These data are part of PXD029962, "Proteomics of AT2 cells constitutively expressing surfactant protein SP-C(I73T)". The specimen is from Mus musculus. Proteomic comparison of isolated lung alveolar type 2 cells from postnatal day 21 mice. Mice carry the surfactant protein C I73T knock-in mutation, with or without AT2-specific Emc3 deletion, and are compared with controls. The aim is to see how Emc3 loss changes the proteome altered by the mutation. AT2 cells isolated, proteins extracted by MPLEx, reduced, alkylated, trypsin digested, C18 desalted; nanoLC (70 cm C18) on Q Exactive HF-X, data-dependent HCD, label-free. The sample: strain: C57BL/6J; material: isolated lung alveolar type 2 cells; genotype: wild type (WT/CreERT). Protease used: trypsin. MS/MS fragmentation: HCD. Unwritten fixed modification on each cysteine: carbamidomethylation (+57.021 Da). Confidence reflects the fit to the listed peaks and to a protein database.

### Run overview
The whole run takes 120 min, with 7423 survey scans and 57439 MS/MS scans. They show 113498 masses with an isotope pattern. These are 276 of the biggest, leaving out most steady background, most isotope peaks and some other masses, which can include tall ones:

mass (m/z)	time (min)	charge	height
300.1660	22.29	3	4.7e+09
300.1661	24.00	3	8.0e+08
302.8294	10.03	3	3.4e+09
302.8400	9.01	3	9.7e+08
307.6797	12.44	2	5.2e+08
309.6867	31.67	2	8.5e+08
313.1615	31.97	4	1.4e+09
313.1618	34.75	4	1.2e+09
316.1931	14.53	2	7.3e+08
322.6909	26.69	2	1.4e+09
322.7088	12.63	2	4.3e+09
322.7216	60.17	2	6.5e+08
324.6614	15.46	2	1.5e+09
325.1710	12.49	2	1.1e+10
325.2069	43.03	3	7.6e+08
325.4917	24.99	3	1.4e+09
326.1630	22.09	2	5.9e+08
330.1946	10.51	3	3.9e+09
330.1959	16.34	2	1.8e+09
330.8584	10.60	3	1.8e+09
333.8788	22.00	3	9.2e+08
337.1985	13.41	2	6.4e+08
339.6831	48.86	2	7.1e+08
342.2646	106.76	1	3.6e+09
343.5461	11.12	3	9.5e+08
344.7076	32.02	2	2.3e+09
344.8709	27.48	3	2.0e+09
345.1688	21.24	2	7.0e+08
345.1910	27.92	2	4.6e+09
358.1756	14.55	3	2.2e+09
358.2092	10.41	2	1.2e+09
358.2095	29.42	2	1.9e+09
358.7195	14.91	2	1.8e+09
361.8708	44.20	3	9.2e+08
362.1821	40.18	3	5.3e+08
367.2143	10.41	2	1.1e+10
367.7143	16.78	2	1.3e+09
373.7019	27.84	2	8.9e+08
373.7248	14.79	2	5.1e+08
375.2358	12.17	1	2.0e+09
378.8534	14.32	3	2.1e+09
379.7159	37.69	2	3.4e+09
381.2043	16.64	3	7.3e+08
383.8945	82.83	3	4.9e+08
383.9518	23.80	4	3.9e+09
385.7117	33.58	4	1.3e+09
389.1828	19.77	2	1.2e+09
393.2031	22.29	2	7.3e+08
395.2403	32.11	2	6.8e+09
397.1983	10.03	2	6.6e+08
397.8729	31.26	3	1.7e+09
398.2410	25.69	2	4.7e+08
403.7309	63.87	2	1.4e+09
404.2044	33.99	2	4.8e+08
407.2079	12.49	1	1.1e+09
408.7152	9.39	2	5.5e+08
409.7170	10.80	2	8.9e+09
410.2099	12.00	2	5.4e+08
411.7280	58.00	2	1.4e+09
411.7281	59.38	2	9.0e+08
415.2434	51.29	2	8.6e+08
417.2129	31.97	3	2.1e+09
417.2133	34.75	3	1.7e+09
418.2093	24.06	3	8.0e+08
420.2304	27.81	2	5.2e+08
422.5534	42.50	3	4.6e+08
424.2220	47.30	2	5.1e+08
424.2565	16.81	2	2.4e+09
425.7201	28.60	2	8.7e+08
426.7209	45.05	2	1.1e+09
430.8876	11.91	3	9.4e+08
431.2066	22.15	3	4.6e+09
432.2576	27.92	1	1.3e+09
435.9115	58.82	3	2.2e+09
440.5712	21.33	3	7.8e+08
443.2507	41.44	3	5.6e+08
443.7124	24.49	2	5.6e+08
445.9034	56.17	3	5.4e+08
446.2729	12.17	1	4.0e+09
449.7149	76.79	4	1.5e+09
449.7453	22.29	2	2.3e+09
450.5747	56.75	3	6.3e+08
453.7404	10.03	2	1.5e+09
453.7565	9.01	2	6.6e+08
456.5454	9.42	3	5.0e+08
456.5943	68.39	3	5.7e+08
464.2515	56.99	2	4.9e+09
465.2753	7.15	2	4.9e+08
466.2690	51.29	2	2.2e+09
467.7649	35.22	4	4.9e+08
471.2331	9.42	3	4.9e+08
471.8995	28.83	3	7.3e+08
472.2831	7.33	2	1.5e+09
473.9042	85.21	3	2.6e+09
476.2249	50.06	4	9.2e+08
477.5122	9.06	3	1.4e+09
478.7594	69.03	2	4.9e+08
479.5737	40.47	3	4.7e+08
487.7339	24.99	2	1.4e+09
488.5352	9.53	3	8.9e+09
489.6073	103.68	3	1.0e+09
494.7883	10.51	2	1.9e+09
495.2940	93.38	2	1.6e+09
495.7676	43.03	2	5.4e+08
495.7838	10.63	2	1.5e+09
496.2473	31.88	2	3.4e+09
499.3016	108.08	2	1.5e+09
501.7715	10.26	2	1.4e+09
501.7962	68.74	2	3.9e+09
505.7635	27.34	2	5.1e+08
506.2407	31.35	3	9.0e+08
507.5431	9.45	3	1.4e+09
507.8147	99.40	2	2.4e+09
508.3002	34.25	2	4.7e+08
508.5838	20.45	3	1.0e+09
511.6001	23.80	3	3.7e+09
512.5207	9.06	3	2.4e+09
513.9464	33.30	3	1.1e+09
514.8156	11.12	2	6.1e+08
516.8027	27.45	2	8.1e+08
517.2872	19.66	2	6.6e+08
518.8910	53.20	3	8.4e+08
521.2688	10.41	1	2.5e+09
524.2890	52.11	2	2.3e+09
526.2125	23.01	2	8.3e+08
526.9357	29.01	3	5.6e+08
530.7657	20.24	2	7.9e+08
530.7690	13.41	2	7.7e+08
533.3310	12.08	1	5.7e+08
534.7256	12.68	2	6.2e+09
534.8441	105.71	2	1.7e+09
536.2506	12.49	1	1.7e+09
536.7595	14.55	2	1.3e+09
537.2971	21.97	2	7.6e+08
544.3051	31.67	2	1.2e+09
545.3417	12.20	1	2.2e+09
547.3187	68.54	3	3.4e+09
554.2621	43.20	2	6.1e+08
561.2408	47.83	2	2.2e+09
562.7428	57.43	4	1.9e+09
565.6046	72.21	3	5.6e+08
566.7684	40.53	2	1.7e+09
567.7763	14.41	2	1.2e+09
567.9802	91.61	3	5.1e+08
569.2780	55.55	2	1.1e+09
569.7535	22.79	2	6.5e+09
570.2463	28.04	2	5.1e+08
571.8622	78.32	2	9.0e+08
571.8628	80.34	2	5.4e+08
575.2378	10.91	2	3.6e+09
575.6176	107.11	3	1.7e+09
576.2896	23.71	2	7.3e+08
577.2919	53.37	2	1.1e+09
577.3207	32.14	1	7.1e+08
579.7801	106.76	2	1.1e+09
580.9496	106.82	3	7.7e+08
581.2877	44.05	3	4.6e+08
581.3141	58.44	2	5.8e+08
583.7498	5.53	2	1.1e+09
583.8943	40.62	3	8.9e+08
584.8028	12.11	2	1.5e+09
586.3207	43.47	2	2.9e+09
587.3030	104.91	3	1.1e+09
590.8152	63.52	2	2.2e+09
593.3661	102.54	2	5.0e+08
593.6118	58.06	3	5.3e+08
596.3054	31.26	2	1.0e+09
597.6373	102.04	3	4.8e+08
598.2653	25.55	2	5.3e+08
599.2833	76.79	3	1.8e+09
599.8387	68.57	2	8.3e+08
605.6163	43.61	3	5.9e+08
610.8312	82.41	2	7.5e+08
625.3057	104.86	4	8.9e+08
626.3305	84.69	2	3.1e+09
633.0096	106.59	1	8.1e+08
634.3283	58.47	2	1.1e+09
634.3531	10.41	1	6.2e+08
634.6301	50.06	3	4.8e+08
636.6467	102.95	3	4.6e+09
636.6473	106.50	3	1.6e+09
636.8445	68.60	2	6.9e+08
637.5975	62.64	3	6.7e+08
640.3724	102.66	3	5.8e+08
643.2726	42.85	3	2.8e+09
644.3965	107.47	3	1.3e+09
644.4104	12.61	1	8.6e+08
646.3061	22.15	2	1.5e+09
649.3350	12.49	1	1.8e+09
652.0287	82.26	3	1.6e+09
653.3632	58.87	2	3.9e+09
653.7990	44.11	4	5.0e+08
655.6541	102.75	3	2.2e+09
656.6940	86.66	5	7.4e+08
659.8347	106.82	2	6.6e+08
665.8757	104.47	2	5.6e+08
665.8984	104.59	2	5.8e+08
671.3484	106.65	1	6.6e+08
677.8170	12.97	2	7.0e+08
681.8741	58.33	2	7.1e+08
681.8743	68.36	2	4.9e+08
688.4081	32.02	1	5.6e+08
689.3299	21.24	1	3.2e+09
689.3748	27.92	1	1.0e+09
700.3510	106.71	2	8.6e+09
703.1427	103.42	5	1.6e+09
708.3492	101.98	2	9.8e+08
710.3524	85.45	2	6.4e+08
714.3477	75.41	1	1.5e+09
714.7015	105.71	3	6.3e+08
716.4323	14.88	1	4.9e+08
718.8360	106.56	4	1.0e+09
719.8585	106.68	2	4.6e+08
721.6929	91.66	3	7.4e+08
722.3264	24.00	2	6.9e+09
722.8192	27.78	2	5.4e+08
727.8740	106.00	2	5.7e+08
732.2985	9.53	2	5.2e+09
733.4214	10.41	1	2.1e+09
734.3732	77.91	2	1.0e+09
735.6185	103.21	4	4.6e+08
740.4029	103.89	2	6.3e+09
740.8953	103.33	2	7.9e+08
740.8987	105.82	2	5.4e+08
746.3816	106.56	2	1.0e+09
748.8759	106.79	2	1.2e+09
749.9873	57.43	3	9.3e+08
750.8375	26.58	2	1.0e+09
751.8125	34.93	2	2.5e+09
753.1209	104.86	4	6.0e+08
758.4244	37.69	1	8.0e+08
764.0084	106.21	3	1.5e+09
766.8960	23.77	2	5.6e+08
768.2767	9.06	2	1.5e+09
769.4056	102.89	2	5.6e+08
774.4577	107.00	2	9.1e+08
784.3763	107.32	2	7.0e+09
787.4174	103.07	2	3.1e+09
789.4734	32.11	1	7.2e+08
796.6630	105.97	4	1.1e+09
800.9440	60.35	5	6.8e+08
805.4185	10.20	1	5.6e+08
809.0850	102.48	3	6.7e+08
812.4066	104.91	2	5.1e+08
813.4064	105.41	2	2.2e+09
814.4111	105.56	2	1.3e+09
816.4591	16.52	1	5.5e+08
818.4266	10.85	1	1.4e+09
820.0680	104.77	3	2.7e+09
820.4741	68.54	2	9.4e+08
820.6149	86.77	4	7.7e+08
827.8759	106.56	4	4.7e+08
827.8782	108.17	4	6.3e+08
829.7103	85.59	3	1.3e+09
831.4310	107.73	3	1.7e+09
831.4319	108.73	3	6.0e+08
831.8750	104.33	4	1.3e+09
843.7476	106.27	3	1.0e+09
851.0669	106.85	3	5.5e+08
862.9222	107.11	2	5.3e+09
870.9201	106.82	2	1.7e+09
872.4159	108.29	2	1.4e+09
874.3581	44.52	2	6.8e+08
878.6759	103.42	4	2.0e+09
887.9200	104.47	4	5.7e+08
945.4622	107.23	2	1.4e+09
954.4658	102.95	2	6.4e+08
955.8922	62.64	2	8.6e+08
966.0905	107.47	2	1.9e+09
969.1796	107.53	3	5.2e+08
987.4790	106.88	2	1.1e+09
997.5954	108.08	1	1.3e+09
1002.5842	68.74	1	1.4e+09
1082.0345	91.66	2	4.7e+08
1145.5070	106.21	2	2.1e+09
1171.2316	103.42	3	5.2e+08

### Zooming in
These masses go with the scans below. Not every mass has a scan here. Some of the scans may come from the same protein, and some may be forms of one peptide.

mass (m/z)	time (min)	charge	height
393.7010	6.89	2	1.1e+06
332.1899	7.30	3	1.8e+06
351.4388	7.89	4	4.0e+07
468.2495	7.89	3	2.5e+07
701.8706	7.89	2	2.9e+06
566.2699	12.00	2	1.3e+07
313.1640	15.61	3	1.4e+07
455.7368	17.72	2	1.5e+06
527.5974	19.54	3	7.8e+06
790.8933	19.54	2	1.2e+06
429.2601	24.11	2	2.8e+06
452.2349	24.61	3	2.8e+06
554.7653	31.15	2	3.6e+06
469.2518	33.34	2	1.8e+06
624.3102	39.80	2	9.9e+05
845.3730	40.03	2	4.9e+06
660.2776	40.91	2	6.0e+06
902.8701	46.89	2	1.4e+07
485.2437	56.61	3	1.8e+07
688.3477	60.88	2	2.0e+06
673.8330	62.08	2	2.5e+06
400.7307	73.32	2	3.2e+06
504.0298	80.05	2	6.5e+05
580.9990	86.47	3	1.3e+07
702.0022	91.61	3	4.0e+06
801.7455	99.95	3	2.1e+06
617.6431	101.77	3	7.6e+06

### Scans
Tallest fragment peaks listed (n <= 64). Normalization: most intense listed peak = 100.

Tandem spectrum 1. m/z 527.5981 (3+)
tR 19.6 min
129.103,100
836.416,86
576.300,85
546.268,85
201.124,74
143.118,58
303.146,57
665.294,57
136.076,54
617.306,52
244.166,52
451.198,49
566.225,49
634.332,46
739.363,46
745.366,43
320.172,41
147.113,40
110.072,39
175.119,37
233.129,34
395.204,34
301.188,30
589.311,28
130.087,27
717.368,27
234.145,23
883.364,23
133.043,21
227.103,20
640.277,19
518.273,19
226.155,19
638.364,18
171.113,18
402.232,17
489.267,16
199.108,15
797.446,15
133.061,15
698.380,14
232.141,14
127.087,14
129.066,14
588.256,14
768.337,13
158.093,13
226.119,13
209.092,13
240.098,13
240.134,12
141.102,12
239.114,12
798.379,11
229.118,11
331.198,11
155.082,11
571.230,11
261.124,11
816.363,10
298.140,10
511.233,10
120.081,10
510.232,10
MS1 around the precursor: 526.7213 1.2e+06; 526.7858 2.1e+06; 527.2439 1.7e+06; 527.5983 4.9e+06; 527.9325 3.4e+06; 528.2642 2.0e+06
Matches:
1. YRPEAQPYSSTGPK - 99%
Peak annotations:
m/z 129.103: y1-18
m/z 130.087: y1-17
m/z 136.076: Y immonium
m/z 147.113: y1
m/z 226.155: y2-18
m/z 244.166: y2
m/z 298.140: int(PEA)
m/z 301.188: y3
m/z 303.146: b2-17
m/z 320.172: b2
m/z 402.232: y4
m/z 489.267: y5
m/z 518.273: a4
m/z 546.268: b4
m/z 576.300: y6
m/z 589.311: a5
m/z 617.306: b5
m/z 717.368: a6
m/z 739.363: y7
m/z 745.366: b6
m/z 836.416: y8

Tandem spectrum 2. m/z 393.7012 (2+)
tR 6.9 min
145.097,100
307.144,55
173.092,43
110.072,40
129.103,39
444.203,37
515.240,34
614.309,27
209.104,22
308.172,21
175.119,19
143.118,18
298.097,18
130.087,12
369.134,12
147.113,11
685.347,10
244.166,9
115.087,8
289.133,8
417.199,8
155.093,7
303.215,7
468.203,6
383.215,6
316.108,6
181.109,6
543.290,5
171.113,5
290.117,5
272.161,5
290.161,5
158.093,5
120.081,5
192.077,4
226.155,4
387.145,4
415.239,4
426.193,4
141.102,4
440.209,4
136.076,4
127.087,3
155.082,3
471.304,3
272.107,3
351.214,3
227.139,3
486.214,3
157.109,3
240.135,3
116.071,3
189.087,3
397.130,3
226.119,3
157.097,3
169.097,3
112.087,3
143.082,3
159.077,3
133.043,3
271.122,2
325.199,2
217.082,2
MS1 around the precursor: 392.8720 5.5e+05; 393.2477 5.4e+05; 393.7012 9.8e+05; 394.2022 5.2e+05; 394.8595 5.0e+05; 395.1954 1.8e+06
Matches:
1. TAVAHCK - 99%
Peak annotations:
m/z 110.072: H immonium
m/z 129.103: y1-18
m/z 130.087: y1-17
m/z 133.043: C(cam) immonium
m/z 143.118: int(AV-28)
m/z 145.097: a2
m/z 147.113: y1
m/z 155.082: b2-18
m/z 171.113: int(AV)
m/z 173.092: b2
m/z 181.109: int(AH-28)
m/z 209.104: int(AH)
m/z 244.166: a3
m/z 272.161: b3
m/z 289.133: y2-18
m/z 290.117: y2-17
m/z 298.097: int(HC)
m/z 307.144: y2
m/z 308.172: int(VAH)
m/z 369.134: int(AHC)
m/z 426.193: y3-18
m/z 444.203: y3
m/z 468.203: int(VAHC)
m/z 515.240: y4
m/z 614.309: y5
m/z 685.347: y6

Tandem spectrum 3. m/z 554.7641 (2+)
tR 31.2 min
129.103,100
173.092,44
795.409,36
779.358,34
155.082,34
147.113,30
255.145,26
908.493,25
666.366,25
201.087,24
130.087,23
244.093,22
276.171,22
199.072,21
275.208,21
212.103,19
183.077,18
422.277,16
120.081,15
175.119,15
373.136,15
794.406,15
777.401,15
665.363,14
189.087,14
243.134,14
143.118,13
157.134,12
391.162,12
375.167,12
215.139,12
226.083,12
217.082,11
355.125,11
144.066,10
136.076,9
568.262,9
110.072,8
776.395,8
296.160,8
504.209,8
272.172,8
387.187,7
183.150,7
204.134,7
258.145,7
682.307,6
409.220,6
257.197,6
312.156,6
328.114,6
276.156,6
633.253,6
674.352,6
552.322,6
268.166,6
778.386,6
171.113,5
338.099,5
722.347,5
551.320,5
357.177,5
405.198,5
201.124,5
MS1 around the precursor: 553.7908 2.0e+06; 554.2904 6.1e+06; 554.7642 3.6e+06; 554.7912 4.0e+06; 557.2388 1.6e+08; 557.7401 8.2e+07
Matches:
1. DTLPNYEEK - 99%
Peak annotations:
m/z 129.103: y1-18
m/z 130.087: y1-17
m/z 136.076: Y immonium
m/z 147.113: y1
m/z 189.087: a2
m/z 199.072: b2-18
m/z 217.082: b2
m/z 258.145: y2-18
m/z 276.156: y2
m/z 312.156: b3-18
m/z 387.187: y3-18
m/z 405.198: y3
m/z 568.262: y4
m/z 682.307: y5
m/z 779.358: y6

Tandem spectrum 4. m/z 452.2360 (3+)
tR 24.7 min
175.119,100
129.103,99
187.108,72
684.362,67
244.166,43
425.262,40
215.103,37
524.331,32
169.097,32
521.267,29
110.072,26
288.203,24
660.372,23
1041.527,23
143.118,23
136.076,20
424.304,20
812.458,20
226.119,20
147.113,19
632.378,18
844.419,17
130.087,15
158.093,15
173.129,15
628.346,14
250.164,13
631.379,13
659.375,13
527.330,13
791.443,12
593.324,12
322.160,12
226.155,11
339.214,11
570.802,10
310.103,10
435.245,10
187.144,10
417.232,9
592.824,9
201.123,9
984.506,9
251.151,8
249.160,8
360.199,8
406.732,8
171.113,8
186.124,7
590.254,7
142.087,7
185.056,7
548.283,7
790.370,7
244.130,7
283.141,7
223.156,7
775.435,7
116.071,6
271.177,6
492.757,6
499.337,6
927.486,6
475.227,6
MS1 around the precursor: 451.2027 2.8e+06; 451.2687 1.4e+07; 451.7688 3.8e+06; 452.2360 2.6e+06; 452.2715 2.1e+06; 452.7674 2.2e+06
Matches:
1. VDVGGDKCVHLR - 99%
Peak annotations:
m/z 110.072: H immonium
m/z 158.093: y1-17
m/z 175.119: y1
m/z 187.108: a2
m/z 215.103: b2
m/z 223.156: int(HL-28)
m/z 244.130: int(DK)
m/z 251.151: int(HL)
m/z 271.177: y2-17
m/z 288.203: y2
m/z 406.732: y6^2+
m/z 425.262: y3
m/z 492.757: y8^2+
m/z 521.267: y9^2+
m/z 524.331: y4
m/z 570.802: y10^2+
m/z 684.362: y5
m/z 812.458: y6
m/z 927.486: y7
m/z 984.506: y8
m/z 1041.527: y9

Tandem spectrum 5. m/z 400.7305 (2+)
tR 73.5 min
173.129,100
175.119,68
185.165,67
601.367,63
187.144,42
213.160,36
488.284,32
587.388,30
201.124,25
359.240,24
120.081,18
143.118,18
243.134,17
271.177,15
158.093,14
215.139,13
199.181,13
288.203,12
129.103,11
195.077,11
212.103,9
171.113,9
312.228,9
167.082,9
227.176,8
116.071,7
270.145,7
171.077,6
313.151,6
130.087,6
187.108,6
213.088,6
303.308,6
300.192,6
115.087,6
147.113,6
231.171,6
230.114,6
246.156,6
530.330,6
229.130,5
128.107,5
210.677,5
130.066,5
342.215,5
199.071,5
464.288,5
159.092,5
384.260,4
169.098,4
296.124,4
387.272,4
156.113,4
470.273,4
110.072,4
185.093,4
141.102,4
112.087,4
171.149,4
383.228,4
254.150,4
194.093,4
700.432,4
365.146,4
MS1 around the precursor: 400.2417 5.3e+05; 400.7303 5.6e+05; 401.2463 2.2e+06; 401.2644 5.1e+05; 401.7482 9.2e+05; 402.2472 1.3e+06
Matches: no peptide assigned

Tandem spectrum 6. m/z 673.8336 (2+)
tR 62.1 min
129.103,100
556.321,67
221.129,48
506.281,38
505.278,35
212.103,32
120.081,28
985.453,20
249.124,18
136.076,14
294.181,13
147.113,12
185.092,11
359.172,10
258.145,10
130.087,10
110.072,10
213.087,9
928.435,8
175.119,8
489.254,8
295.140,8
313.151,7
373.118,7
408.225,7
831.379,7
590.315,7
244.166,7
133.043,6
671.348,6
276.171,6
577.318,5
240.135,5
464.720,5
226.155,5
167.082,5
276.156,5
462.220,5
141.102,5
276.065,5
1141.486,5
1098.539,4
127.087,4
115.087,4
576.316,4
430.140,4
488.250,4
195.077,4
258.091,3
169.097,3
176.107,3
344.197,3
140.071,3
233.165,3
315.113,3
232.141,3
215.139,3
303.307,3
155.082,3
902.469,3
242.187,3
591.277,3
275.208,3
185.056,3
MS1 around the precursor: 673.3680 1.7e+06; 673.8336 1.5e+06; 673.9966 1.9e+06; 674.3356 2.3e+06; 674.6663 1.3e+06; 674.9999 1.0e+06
Matches:
1. TFLGPCDPNVAR - 99%
Peak annotations:
m/z 120.081: F immonium
m/z 133.043: C(cam) immonium
m/z 175.119: y1
m/z 221.129: a2
m/z 249.124: b2
m/z 315.113: int(GPC)
m/z 344.197: b3-18
m/z 373.118: int(PCD)
m/z 430.140: int(GPCD)
m/z 464.720: y8^2+
m/z 556.321: y5
m/z 671.348: y6
m/z 831.379: y7
m/z 928.435: y8
m/z 985.453: y9
m/z 1098.539: y10

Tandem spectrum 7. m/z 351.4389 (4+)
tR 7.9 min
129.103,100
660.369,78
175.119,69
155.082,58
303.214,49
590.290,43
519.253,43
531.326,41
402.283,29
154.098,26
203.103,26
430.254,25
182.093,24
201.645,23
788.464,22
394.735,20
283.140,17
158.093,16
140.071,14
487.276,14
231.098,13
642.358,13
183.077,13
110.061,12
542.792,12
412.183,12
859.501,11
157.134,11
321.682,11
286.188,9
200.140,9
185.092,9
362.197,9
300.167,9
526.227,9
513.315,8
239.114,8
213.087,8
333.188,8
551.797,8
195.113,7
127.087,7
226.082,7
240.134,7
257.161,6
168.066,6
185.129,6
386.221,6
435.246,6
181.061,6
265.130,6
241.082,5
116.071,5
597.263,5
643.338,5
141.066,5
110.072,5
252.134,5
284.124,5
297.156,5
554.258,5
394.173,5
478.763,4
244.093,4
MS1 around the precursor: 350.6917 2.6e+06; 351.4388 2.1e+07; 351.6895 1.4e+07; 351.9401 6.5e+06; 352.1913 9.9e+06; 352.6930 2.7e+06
Matches:
1. QATENAKEEVKR - 99%
Peak annotations:
m/z 158.093: y1-17
m/z 175.119: y1
m/z 182.093: b2-18
m/z 183.077: b2-17
m/z 200.140: int(AK)
m/z 201.645: y3^2+
m/z 203.103: int(TE-28)
m/z 213.087: int(TE-18)
m/z 226.082: int(EN-18)
m/z 231.098: int(TE)
m/z 244.093: int(EN)
m/z 257.161: y4-18^2+
m/z 283.140: b3-18
m/z 284.124: b3-17
m/z 286.188: y2-17
m/z 303.214: y2
m/z 321.682: y5-18^2+
m/z 386.221: y6-17^2+
m/z 394.735: y6^2+
m/z 402.283: y3
m/z 412.183: b4-18
m/z 430.254: y7^2+
m/z 478.763: y8-17^2+
m/z 487.276: y8^2+
m/z 513.315: y4-18
m/z 526.227: b5-18
m/z 531.326: y4
m/z 542.792: y9-18^2+
m/z 551.797: y9^2+
m/z 597.263: b6-18
m/z 642.358: y5-18
m/z 643.338: y5-17
m/z 660.369: y5
m/z 788.464: y6
m/z 859.501: y7

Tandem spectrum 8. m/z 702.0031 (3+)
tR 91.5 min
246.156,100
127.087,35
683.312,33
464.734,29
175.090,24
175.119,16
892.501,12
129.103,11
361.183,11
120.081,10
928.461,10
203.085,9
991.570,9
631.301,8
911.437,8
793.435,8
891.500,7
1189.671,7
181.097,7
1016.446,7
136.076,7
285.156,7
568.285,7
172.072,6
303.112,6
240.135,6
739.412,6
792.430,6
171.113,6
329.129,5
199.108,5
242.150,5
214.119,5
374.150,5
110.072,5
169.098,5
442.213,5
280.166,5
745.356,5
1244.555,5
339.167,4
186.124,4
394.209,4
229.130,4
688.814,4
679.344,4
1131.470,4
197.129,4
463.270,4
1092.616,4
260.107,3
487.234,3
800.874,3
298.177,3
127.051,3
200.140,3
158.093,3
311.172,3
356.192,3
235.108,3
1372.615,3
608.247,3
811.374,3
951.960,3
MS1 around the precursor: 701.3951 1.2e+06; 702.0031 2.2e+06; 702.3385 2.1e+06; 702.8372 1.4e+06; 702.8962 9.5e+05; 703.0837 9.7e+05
Matches:
1. AMGNLQIDFADPQRADDAR - 99%
Peak annotations:
m/z 120.081: F immonium
m/z 158.093: y1-17
m/z 172.072: int(GN)
m/z 175.090: a2
m/z 175.119: y1
m/z 181.097: y3^2+
m/z 203.085: b2
m/z 229.130: y2-17
m/z 242.150: int(LQ)
m/z 246.156: y2
m/z 260.107: b3
m/z 285.156: int(GNL)
m/z 303.112: int(MGN)
m/z 356.192: int(NLQ)
m/z 361.183: y3
m/z 374.150: b4
m/z 464.734: y8^2+
m/z 487.234: b5
m/z 568.285: int(PQRAD)
m/z 631.301: y11^2+
m/z 683.312: int(PQRADD)
m/z 688.814: y12^2+
m/z 745.356: y13^2+
m/z 800.874: y14-17^2+
m/z 911.437: y8-17
m/z 928.461: y8

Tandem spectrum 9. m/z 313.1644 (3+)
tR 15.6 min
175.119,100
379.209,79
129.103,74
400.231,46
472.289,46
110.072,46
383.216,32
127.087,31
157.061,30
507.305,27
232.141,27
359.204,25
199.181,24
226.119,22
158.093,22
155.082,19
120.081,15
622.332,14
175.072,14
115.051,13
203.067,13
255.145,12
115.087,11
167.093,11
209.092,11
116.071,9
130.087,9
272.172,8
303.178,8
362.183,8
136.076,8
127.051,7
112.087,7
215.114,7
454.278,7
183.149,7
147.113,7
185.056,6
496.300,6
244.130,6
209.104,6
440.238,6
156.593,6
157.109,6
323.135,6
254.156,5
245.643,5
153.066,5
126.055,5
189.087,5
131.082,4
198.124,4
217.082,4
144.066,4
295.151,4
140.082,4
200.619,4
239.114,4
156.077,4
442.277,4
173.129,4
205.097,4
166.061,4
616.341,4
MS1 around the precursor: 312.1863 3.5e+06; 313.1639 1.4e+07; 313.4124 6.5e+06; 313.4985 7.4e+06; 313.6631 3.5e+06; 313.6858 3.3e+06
Matches:
1. ISDDKFGR - 99%
Peak annotations:
m/z 112.087: R-17 immonium
m/z 120.081: F immonium
m/z 157.109: y1-18
m/z 158.093: y1-17
m/z 173.129: a2
m/z 175.119: y1
m/z 215.114: y2-17
m/z 232.141: y2
m/z 245.643: y4-17^2+
m/z 254.156: y4^2+
m/z 362.183: y3-17
m/z 379.209: y3
m/z 507.305: y4
m/z 622.332: y5

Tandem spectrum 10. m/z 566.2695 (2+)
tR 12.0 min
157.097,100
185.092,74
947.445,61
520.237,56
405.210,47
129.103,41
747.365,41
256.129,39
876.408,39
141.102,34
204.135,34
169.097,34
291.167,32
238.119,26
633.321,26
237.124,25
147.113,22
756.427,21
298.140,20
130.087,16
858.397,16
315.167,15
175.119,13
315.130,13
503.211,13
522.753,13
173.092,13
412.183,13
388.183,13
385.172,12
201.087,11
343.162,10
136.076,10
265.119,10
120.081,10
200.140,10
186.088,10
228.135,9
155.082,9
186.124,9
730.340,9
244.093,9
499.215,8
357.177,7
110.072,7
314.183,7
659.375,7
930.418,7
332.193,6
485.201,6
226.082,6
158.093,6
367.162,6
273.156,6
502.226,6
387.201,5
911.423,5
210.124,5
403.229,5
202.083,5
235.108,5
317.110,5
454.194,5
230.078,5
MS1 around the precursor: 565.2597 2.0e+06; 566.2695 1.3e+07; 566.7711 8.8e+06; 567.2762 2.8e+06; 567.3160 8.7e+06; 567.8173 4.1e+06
Matches:
1. SPAENIDNSGK - 99%
Peak annotations:
m/z 129.103: y1-18
m/z 130.087: y1-17
m/z 141.102: int(PA-28)
m/z 147.113: y1
m/z 157.097: a2
m/z 169.097: int(PA)
m/z 173.092: int(AE-28)
m/z 185.092: b2
m/z 186.124: y2-18
m/z 201.087: int(AE)
m/z 202.083: int(NS)
m/z 204.135: y2
m/z 226.082: int(EN-18)
m/z 228.135: a3
m/z 230.078: int(DN)
m/z 238.119: b3-18
m/z 244.093: int(EN)
m/z 256.129: b3
m/z 273.156: y3-18
m/z 291.167: y3
m/z 298.140: int(PAE)
m/z 315.130: int(AEN)
m/z 317.110: int(DNS)
m/z 343.162: int(NID)
m/z 357.177: a4
m/z 367.162: b4-18
m/z 385.172: b4
m/z 387.201: y4-18
m/z 388.183: y4-17
m/z 405.210: y4
m/z 412.183: int(PAEN)
m/z 499.215: b5
m/z 502.226: y5-18
m/z 503.211: y5-17
m/z 520.237: y5
m/z 522.753: y10^2+
m/z 633.321: y6
m/z 730.340: y7-17
m/z 747.365: y7
m/z 858.397: y8-18
m/z 876.408: y8
m/z 930.418: y9-17
m/z 947.445: y9

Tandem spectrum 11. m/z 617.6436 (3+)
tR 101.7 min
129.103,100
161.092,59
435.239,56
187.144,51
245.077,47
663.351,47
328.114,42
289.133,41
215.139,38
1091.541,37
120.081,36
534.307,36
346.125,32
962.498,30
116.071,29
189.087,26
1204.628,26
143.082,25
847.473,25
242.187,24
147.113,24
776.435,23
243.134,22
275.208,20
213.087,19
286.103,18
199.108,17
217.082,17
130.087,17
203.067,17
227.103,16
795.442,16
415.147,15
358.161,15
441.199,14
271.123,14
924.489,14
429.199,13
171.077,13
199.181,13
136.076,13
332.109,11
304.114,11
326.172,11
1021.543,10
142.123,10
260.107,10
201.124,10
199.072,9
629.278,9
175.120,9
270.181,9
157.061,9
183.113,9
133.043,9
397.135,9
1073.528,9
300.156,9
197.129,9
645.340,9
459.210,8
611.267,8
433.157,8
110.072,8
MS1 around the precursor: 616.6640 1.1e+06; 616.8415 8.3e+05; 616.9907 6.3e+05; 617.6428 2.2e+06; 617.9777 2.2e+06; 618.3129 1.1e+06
Matches:
1. TSDETLLEDAIEVCKK - 99%
Peak annotations:
m/z 129.103: y1-18
m/z 130.087: y1-17
m/z 133.043: C(cam) immonium
m/z 147.113: y1
m/z 161.092: a2
m/z 171.077: b2-18
m/z 189.087: b2
m/z 275.208: y2
m/z 286.103: b3-18
m/z 300.156: int(DAI)
m/z 304.114: b3
m/z 328.114: int(DET-18)
m/z 332.109: int(SDE)
m/z 346.125: int(DET)
m/z 358.161: int(LED)
m/z 415.147: b4-18
m/z 429.199: int(LEDA)
m/z 433.157: b4
m/z 435.239: y3
m/z 459.210: int(DETL)
m/z 534.307: y4
m/z 629.278: b6-18
m/z 645.340: y5-18
m/z 663.351: y5
m/z 776.435: y6
m/z 847.473: y7
m/z 962.498: y8
m/z 1073.528: y9-18
m/z 1091.541: y9
m/z 1204.628: y10

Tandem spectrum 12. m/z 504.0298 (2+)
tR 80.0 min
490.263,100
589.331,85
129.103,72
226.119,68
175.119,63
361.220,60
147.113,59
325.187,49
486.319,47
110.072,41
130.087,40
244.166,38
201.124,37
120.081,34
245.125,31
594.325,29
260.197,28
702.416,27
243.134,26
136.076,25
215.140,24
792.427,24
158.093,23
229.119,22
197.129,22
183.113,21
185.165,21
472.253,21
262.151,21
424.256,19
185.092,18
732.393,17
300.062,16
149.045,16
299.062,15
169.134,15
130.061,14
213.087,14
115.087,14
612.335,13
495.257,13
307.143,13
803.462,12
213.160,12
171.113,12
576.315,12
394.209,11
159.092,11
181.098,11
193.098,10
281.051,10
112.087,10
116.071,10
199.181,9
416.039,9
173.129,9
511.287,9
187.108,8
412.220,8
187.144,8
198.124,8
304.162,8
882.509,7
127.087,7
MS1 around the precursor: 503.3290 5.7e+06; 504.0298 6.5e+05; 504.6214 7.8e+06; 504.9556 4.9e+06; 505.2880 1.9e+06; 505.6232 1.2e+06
Matches: not identified

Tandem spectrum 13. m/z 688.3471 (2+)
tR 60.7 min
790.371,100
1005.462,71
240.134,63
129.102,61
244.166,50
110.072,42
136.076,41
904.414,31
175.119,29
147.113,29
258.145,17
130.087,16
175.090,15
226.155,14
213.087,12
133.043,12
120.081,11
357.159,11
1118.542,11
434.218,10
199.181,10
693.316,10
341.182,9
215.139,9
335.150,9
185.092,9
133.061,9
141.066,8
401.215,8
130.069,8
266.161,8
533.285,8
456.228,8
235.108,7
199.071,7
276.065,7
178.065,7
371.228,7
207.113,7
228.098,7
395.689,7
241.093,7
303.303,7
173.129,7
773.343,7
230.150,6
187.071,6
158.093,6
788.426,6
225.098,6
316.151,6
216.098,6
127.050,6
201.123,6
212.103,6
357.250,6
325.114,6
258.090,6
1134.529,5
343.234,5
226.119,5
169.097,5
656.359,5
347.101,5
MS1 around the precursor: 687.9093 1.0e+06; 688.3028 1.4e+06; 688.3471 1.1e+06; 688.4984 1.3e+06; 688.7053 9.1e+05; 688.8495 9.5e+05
Matches:
1. GSIITNPCVVCR - 99%
Peak annotations:
m/z 127.050: b2-18
m/z 133.043: C(cam) immonium
m/z 158.093: y1-17
m/z 173.129: int(SI-28)
m/z 175.119: y1
m/z 201.123: int(SI)
m/z 212.103: int(NP)
m/z 215.139: int(IT)
m/z 216.098: int(TN)
m/z 230.150: a3
m/z 240.134: b3-18
m/z 258.090: int(PC)
m/z 258.145: b3
m/z 335.150: y2
m/z 343.234: a4
m/z 357.159: int(PCV)
m/z 371.228: b4
m/z 395.689: y6^2+
m/z 434.218: y3
m/z 456.228: int(PCVV)
m/z 533.285: y4
m/z 693.316: y5
m/z 773.343: y6-17
m/z 790.371: y6
m/z 904.414: y7
m/z 1005.462: y8
m/z 1118.542: y9

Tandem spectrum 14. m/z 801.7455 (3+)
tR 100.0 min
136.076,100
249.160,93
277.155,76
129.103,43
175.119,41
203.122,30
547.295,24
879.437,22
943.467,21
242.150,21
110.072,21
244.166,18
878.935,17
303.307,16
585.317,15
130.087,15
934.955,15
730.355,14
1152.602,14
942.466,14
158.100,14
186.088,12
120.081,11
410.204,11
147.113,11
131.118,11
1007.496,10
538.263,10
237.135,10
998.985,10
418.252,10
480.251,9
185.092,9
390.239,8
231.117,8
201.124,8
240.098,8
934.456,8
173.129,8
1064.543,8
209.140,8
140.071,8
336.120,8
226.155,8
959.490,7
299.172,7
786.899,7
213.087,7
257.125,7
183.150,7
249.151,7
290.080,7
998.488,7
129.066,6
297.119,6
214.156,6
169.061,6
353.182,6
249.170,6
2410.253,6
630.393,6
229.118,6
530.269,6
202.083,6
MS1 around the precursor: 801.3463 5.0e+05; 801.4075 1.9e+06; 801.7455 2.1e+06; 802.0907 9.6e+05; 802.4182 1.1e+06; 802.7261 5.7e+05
Matches:
1. LYLQQGQLCEPLPSLDESRR via the M+1 peak - 45%
2. LYLQQ(+0.98)GQLCEPLPSLDESRR - 25%
3. LYLQQGQ(+0.98)LCEPLPSLDESRR - 5%
Peak annotations for the leading candidate:
m/z 136.076: Y immonium
m/z 173.129: int(SL-28)
m/z 175.119: y1
m/z 185.092: int(PS)
m/z 186.088: int(QG)
m/z 201.124: int(SL)
m/z 214.156: int(LQ-28)
m/z 229.118: int(LD)
m/z 242.150: int(LQ)
m/z 249.160: a2
m/z 257.125: int(QQ)
m/z 277.155: b2
m/z 290.080: int(CE)
m/z 299.172: int(GQL)
m/z 390.239: b3
m/z 418.252: y3
m/z 480.251: y8^2+
m/z 530.269: y4-17
m/z 547.295: y4
m/z 585.317: y10^2+
m/z 878.935: y15^2+
m/z 879.437: y15^2+ 13C
m/z 934.456: y16-17^2+
m/z 934.955: y16-17^2+ 13C
m/z 942.466: y8-17
m/z 943.467: y8-17 13C
m/z 959.490: y8
m/z 998.488: y17-17^2+
m/z 998.985: y17-17^2+ 13C
m/z 1152.602: y10-17

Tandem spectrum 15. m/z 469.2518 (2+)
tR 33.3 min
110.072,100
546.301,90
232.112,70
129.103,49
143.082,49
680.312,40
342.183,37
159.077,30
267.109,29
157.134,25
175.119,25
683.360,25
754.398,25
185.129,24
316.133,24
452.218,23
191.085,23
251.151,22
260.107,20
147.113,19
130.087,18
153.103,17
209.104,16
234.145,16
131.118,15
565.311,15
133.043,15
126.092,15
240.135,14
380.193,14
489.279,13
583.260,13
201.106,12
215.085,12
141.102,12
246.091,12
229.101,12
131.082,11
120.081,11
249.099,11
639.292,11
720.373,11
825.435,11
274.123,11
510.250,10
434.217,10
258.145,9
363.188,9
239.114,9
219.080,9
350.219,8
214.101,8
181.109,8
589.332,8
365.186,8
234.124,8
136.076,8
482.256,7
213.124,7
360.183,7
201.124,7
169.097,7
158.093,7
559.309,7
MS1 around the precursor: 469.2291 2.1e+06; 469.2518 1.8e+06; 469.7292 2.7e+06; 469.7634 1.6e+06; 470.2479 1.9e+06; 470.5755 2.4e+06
Matches:
1. CVILNYR - 90%
Peak annotations:
m/z 133.043: a1
m/z 136.076: Y immonium
m/z 158.093: y1-17
m/z 175.119: y1
m/z 232.112: a2
m/z 260.107: b2
m/z 434.217: y3-18
m/z 452.218: y3
m/z 565.311: y4

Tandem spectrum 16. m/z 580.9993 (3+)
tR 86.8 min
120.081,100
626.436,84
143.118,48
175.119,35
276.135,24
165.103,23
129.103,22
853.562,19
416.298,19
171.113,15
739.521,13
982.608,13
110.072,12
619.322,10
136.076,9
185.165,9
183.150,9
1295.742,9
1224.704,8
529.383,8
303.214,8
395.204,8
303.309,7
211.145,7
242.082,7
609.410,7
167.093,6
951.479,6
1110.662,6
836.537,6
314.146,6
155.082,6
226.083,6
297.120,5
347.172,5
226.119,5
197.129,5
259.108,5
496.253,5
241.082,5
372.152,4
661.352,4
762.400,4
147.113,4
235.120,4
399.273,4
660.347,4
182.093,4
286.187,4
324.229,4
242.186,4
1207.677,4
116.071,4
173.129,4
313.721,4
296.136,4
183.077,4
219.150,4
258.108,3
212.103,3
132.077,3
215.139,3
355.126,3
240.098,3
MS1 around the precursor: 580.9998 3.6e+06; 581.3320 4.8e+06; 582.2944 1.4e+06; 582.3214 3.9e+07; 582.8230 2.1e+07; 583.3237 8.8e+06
Matches:
1. AVFQANQENLPILKR - 99%
Peak annotations:
m/z 120.081: F immonium
m/z 143.118: a2
m/z 171.113: b2
m/z 175.119: y1
m/z 183.150: int(LP-28)
m/z 211.145: int(LP)
m/z 240.098: int(QE-18)
m/z 242.186: int(LK)
m/z 258.108: int(QE)
m/z 276.135: int(FQ)
m/z 286.187: y2-17
m/z 303.214: y2
m/z 313.721: y5^2+
m/z 314.146: int(QAN)
m/z 324.229: int(LPI)
m/z 347.172: int(FQA)
m/z 372.152: int(NQE)
m/z 399.273: y3-17
m/z 416.298: y3
m/z 529.383: y4
m/z 609.410: y5-17
m/z 626.436: y5
m/z 739.521: y6
m/z 836.537: y7-17
m/z 853.562: y7
m/z 982.608: y8
m/z 1110.662: y9
m/z 1207.677: y10-17
m/z 1224.704: y10
m/z 1295.742: y11

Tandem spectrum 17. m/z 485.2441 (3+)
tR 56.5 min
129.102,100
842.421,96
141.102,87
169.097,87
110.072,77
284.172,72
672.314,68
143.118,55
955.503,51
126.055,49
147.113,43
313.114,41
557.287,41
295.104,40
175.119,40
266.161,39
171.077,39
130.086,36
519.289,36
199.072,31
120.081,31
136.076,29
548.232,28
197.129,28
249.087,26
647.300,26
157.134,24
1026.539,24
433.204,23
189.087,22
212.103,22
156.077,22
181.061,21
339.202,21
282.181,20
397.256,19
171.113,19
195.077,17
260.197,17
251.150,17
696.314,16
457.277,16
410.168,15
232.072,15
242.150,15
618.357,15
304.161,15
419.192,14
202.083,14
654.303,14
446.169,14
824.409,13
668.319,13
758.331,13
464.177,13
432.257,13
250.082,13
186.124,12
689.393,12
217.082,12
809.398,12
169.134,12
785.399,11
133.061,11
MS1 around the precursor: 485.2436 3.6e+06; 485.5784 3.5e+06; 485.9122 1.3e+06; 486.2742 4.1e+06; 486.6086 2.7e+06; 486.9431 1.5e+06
Matches:
1. ESNPALGIDCLHK - 99%
Peak annotations:
m/z 110.072: H immonium
m/z 129.102: y1-18
m/z 130.086: y1-17
m/z 147.113: y1
m/z 189.087: a2
m/z 199.072: b2-18
m/z 217.082: b2
m/z 242.150: int(ALG)
m/z 266.161: y2-18
m/z 282.181: int(PAL)
m/z 284.172: y2
m/z 313.114: b3-18
m/z 339.202: int(PALG)
m/z 397.256: y3
m/z 410.168: b4-18
m/z 446.169: int(GIDC)
m/z 557.287: y4
m/z 654.303: b12^2+
m/z 672.314: y5
m/z 785.399: y6
m/z 824.409: y7-18
m/z 842.421: y7
m/z 955.503: y8
m/z 1026.539: y9

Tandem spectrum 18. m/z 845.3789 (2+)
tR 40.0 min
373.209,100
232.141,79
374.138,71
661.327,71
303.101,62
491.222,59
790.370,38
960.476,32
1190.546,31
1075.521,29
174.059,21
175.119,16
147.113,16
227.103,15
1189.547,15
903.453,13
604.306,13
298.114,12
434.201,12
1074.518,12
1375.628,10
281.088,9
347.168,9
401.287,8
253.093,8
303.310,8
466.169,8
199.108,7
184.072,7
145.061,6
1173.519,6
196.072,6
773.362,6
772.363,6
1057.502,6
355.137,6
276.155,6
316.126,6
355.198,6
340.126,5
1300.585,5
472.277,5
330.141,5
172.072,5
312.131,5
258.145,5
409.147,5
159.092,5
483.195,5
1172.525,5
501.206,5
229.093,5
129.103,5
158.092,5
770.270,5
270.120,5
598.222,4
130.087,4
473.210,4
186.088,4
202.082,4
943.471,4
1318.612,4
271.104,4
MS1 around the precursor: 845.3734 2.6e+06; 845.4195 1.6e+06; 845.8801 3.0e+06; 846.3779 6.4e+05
Matches:
1. GGGGSGQDNGLEGLGSDGR - 99%
Peak annotations:
m/z 145.061: int(GS)
m/z 158.092: y1-17
m/z 172.072: b3
m/z 175.119: y1
m/z 184.072: int(GGS-18)
m/z 186.088: int(GQ)
m/z 202.082: int(GGS)
m/z 229.093: b4
m/z 232.141: y2
m/z 258.145: int(LGS)
m/z 298.114: b5-18
m/z 316.126: b5
m/z 330.141: y3-17
m/z 347.168: y3
m/z 355.137: b6-18
m/z 434.201: y4
m/z 473.210: y5-18
m/z 483.195: b7-18
m/z 491.222: y5
m/z 501.206: b7
m/z 598.222: b8-18
m/z 604.306: y6
m/z 661.327: y7
m/z 770.270: b10-17
m/z 772.363: y8-18
m/z 773.362: y8-18 13C
m/z 790.370: y8
m/z 903.453: y9
m/z 960.476: y10
m/z 1057.502: y11-17
m/z 1074.518: y11
m/z 1172.525: y12-17
m/z 1173.519: y12-17 13C
m/z 1189.547: y12
m/z 1300.585: y13-17

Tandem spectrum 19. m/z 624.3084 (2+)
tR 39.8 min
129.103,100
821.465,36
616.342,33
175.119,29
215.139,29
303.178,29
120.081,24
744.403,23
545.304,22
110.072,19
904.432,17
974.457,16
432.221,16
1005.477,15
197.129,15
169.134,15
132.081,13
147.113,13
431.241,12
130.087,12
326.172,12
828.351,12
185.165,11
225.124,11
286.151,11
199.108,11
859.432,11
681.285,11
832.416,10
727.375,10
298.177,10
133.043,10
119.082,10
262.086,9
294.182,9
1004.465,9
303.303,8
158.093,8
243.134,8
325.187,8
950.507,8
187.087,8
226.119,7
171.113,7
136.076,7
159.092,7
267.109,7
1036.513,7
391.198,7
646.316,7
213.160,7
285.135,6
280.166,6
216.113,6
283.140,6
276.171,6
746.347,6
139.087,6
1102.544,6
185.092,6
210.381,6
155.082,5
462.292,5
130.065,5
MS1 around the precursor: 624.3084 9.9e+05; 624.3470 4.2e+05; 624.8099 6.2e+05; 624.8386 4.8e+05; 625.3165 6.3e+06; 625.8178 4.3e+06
Matches:
1. ELTCQALEQR - 99%
Peak annotations:
m/z 133.043: C(cam) immonium
m/z 158.093: y1-17
m/z 175.119: y1
m/z 215.139: a2
m/z 225.124: b2-18
m/z 243.134: b2
m/z 286.151: y2-17
m/z 303.178: y2
m/z 326.172: b3-18
m/z 432.221: y3
m/z 545.304: y4
m/z 616.342: y5
m/z 727.375: y6-17
m/z 744.403: y6
m/z 904.432: y7
m/z 1005.477: y8

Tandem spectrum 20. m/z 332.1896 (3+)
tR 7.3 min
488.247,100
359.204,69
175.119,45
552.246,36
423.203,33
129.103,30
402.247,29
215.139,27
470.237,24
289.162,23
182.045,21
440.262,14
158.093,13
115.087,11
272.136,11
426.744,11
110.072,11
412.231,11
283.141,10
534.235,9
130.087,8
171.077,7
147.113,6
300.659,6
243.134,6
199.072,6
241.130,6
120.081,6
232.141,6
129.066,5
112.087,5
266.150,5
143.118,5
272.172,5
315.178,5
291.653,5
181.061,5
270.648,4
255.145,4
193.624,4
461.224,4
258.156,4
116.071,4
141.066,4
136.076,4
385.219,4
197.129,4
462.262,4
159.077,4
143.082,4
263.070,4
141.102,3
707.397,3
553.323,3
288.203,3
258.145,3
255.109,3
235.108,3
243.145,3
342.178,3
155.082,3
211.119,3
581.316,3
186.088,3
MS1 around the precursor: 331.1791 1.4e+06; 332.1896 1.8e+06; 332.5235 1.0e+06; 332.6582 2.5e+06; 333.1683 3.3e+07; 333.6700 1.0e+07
Matches:
1. AAGAGARPAPR - 95%
Peak annotations:
m/z 112.087: R-17 immonium
m/z 115.087: a2
m/z 143.082: b2
m/z 158.093: y1-17
m/z 175.119: y1
m/z 255.145: y2-17
m/z 272.172: y2
m/z 426.744: y9^2+
m/z 440.262: y4
m/z 462.262: y10^2+
m/z 707.397: y7-17

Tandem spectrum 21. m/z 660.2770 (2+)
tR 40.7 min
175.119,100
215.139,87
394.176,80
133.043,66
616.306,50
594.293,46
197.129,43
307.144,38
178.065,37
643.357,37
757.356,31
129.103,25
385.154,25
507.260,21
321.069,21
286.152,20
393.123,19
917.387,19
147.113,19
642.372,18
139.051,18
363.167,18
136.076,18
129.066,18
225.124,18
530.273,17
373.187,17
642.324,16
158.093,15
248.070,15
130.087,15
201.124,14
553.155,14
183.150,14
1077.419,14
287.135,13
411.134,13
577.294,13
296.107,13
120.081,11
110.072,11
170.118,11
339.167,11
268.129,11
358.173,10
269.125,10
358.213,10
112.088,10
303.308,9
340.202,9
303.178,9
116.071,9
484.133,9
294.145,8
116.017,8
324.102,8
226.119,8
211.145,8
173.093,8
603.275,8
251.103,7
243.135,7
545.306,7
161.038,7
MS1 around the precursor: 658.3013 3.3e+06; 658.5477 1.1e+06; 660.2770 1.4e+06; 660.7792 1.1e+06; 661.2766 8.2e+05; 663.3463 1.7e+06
Matches:
1. EICCYSISCK - 99%
Peak annotations:
m/z 129.103: y1-18
m/z 130.087: y1-17
m/z 133.043: C(cam) immonium
m/z 136.076: Y immonium
m/z 147.113: y1
m/z 215.139: a2
m/z 225.124: b2-18
m/z 243.135: b2
m/z 307.144: y2
m/z 385.154: b3-18
m/z 393.123: int(CYS-18)
m/z 394.176: y3
m/z 411.134: int(CYS)
m/z 484.133: int(CCY)
m/z 507.260: y4
m/z 594.293: y5
m/z 757.356: y6
m/z 917.387: y7
m/z 1077.419: y8

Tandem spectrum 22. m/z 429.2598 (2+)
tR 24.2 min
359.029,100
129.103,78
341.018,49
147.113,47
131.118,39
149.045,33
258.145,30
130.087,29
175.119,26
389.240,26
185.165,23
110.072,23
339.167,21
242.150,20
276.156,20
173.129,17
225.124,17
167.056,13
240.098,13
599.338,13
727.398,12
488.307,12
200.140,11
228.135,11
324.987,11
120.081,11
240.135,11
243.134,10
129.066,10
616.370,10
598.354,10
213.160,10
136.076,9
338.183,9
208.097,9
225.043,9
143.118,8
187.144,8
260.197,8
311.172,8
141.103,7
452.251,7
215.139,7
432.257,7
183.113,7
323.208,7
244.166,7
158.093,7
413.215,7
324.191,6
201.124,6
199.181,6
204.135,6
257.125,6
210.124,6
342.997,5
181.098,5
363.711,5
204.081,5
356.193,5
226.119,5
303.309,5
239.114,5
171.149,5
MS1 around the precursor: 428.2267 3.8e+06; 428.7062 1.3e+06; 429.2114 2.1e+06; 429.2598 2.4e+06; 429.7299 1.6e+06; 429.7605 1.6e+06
Matches:
1. LQQVLEK - 90%
Peak annotations:
m/z 129.103: y1-18
m/z 130.087: y1-17
m/z 147.113: y1
m/z 225.124: b2-17
m/z 242.150: b2
m/z 258.145: y2-18
m/z 276.156: y2
m/z 356.193: int(QQV)
m/z 363.711: y6-18^2+
m/z 389.240: y3
m/z 452.251: b4-17
m/z 488.307: y4
m/z 598.354: y5-18
m/z 599.338: y5-17
m/z 616.370: y5
m/z 727.398: y6-17

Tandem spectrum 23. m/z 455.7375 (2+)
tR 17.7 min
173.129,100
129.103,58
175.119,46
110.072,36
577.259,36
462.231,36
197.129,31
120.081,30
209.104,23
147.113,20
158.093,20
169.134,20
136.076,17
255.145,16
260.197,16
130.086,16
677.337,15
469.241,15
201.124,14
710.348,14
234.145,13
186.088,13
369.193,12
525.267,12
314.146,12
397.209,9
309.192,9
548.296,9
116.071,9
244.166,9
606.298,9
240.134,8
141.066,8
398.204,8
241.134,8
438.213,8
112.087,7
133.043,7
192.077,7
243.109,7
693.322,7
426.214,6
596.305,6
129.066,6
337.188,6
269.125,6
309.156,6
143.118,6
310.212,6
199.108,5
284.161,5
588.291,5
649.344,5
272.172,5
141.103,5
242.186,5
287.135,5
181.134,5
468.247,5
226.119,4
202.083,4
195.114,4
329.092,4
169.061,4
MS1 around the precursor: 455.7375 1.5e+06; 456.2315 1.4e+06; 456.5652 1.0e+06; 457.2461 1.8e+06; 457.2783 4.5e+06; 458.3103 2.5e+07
Matches:
1. SLNAGAYSK - 99%
Peak annotations:
m/z 129.103: y1-18
m/z 130.086: y1-17
m/z 136.076: Y immonium
m/z 147.113: y1
m/z 173.129: a2
m/z 201.124: b2
m/z 234.145: y2
m/z 243.109: int(NAG)
m/z 314.146: int(NAGA)
m/z 397.209: y3
m/z 468.247: y4
m/z 525.267: y5
m/z 596.305: y6
m/z 693.322: y7-17
m/z 710.348: y7

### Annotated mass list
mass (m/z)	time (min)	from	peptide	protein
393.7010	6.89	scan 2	TAVAHCK	Rps16
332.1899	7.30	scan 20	AAGAGARPAPR	Chpt1
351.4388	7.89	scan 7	QATENAKEEVKR	Eef1g
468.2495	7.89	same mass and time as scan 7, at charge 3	QATENAKEEVKR	Eef1g
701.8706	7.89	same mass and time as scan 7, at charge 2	QATENAKEEVKR	Eef1g
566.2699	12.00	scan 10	SPAENIDNSGK	Rai14
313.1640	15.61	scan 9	ISDDKFGR	Arcn1
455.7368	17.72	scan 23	SLNAGAYSK	Ppt1
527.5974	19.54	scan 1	YRPEAQPYSSTGPK	Tjp1
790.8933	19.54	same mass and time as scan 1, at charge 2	YRPEAQPYSSTGPK	Tjp1
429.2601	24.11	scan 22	LQQVLEK	-
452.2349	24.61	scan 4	VDVGGDKCVHLR	Cstb
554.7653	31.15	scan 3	DTLPNYEEK	Adi1
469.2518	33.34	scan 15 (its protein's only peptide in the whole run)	CVILNYR	Clec4b2 (rests on one peptide)
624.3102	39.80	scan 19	ELTCQALEQR	Golga4
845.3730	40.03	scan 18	GGGGSGQDNGLEGLGSDGR	Snrnp70
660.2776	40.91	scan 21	EICCYSISCK	Arl8a (or a close relative)
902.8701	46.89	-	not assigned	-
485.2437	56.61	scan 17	ESNPALGIDCLHK	Cct5
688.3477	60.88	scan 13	GSIITNPCVVCR	Dnaja3
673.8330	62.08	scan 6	TFLGPCDPNVAR	Nme9
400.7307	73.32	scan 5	not assigned	-
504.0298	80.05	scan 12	not assigned	-
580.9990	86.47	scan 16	AVFQANQENLPILKR	Atp1a1
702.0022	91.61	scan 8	AMGNLQIDFADPQRADDAR	Gnai2
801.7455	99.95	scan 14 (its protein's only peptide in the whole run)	LYLQQGQLCEPLPSLDESRR via the M+1 peak (only a guess)	Naprt, if the peptide is right (rests on one peptide)
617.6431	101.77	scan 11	TSDETLLEDAIEVCKK	Uchl3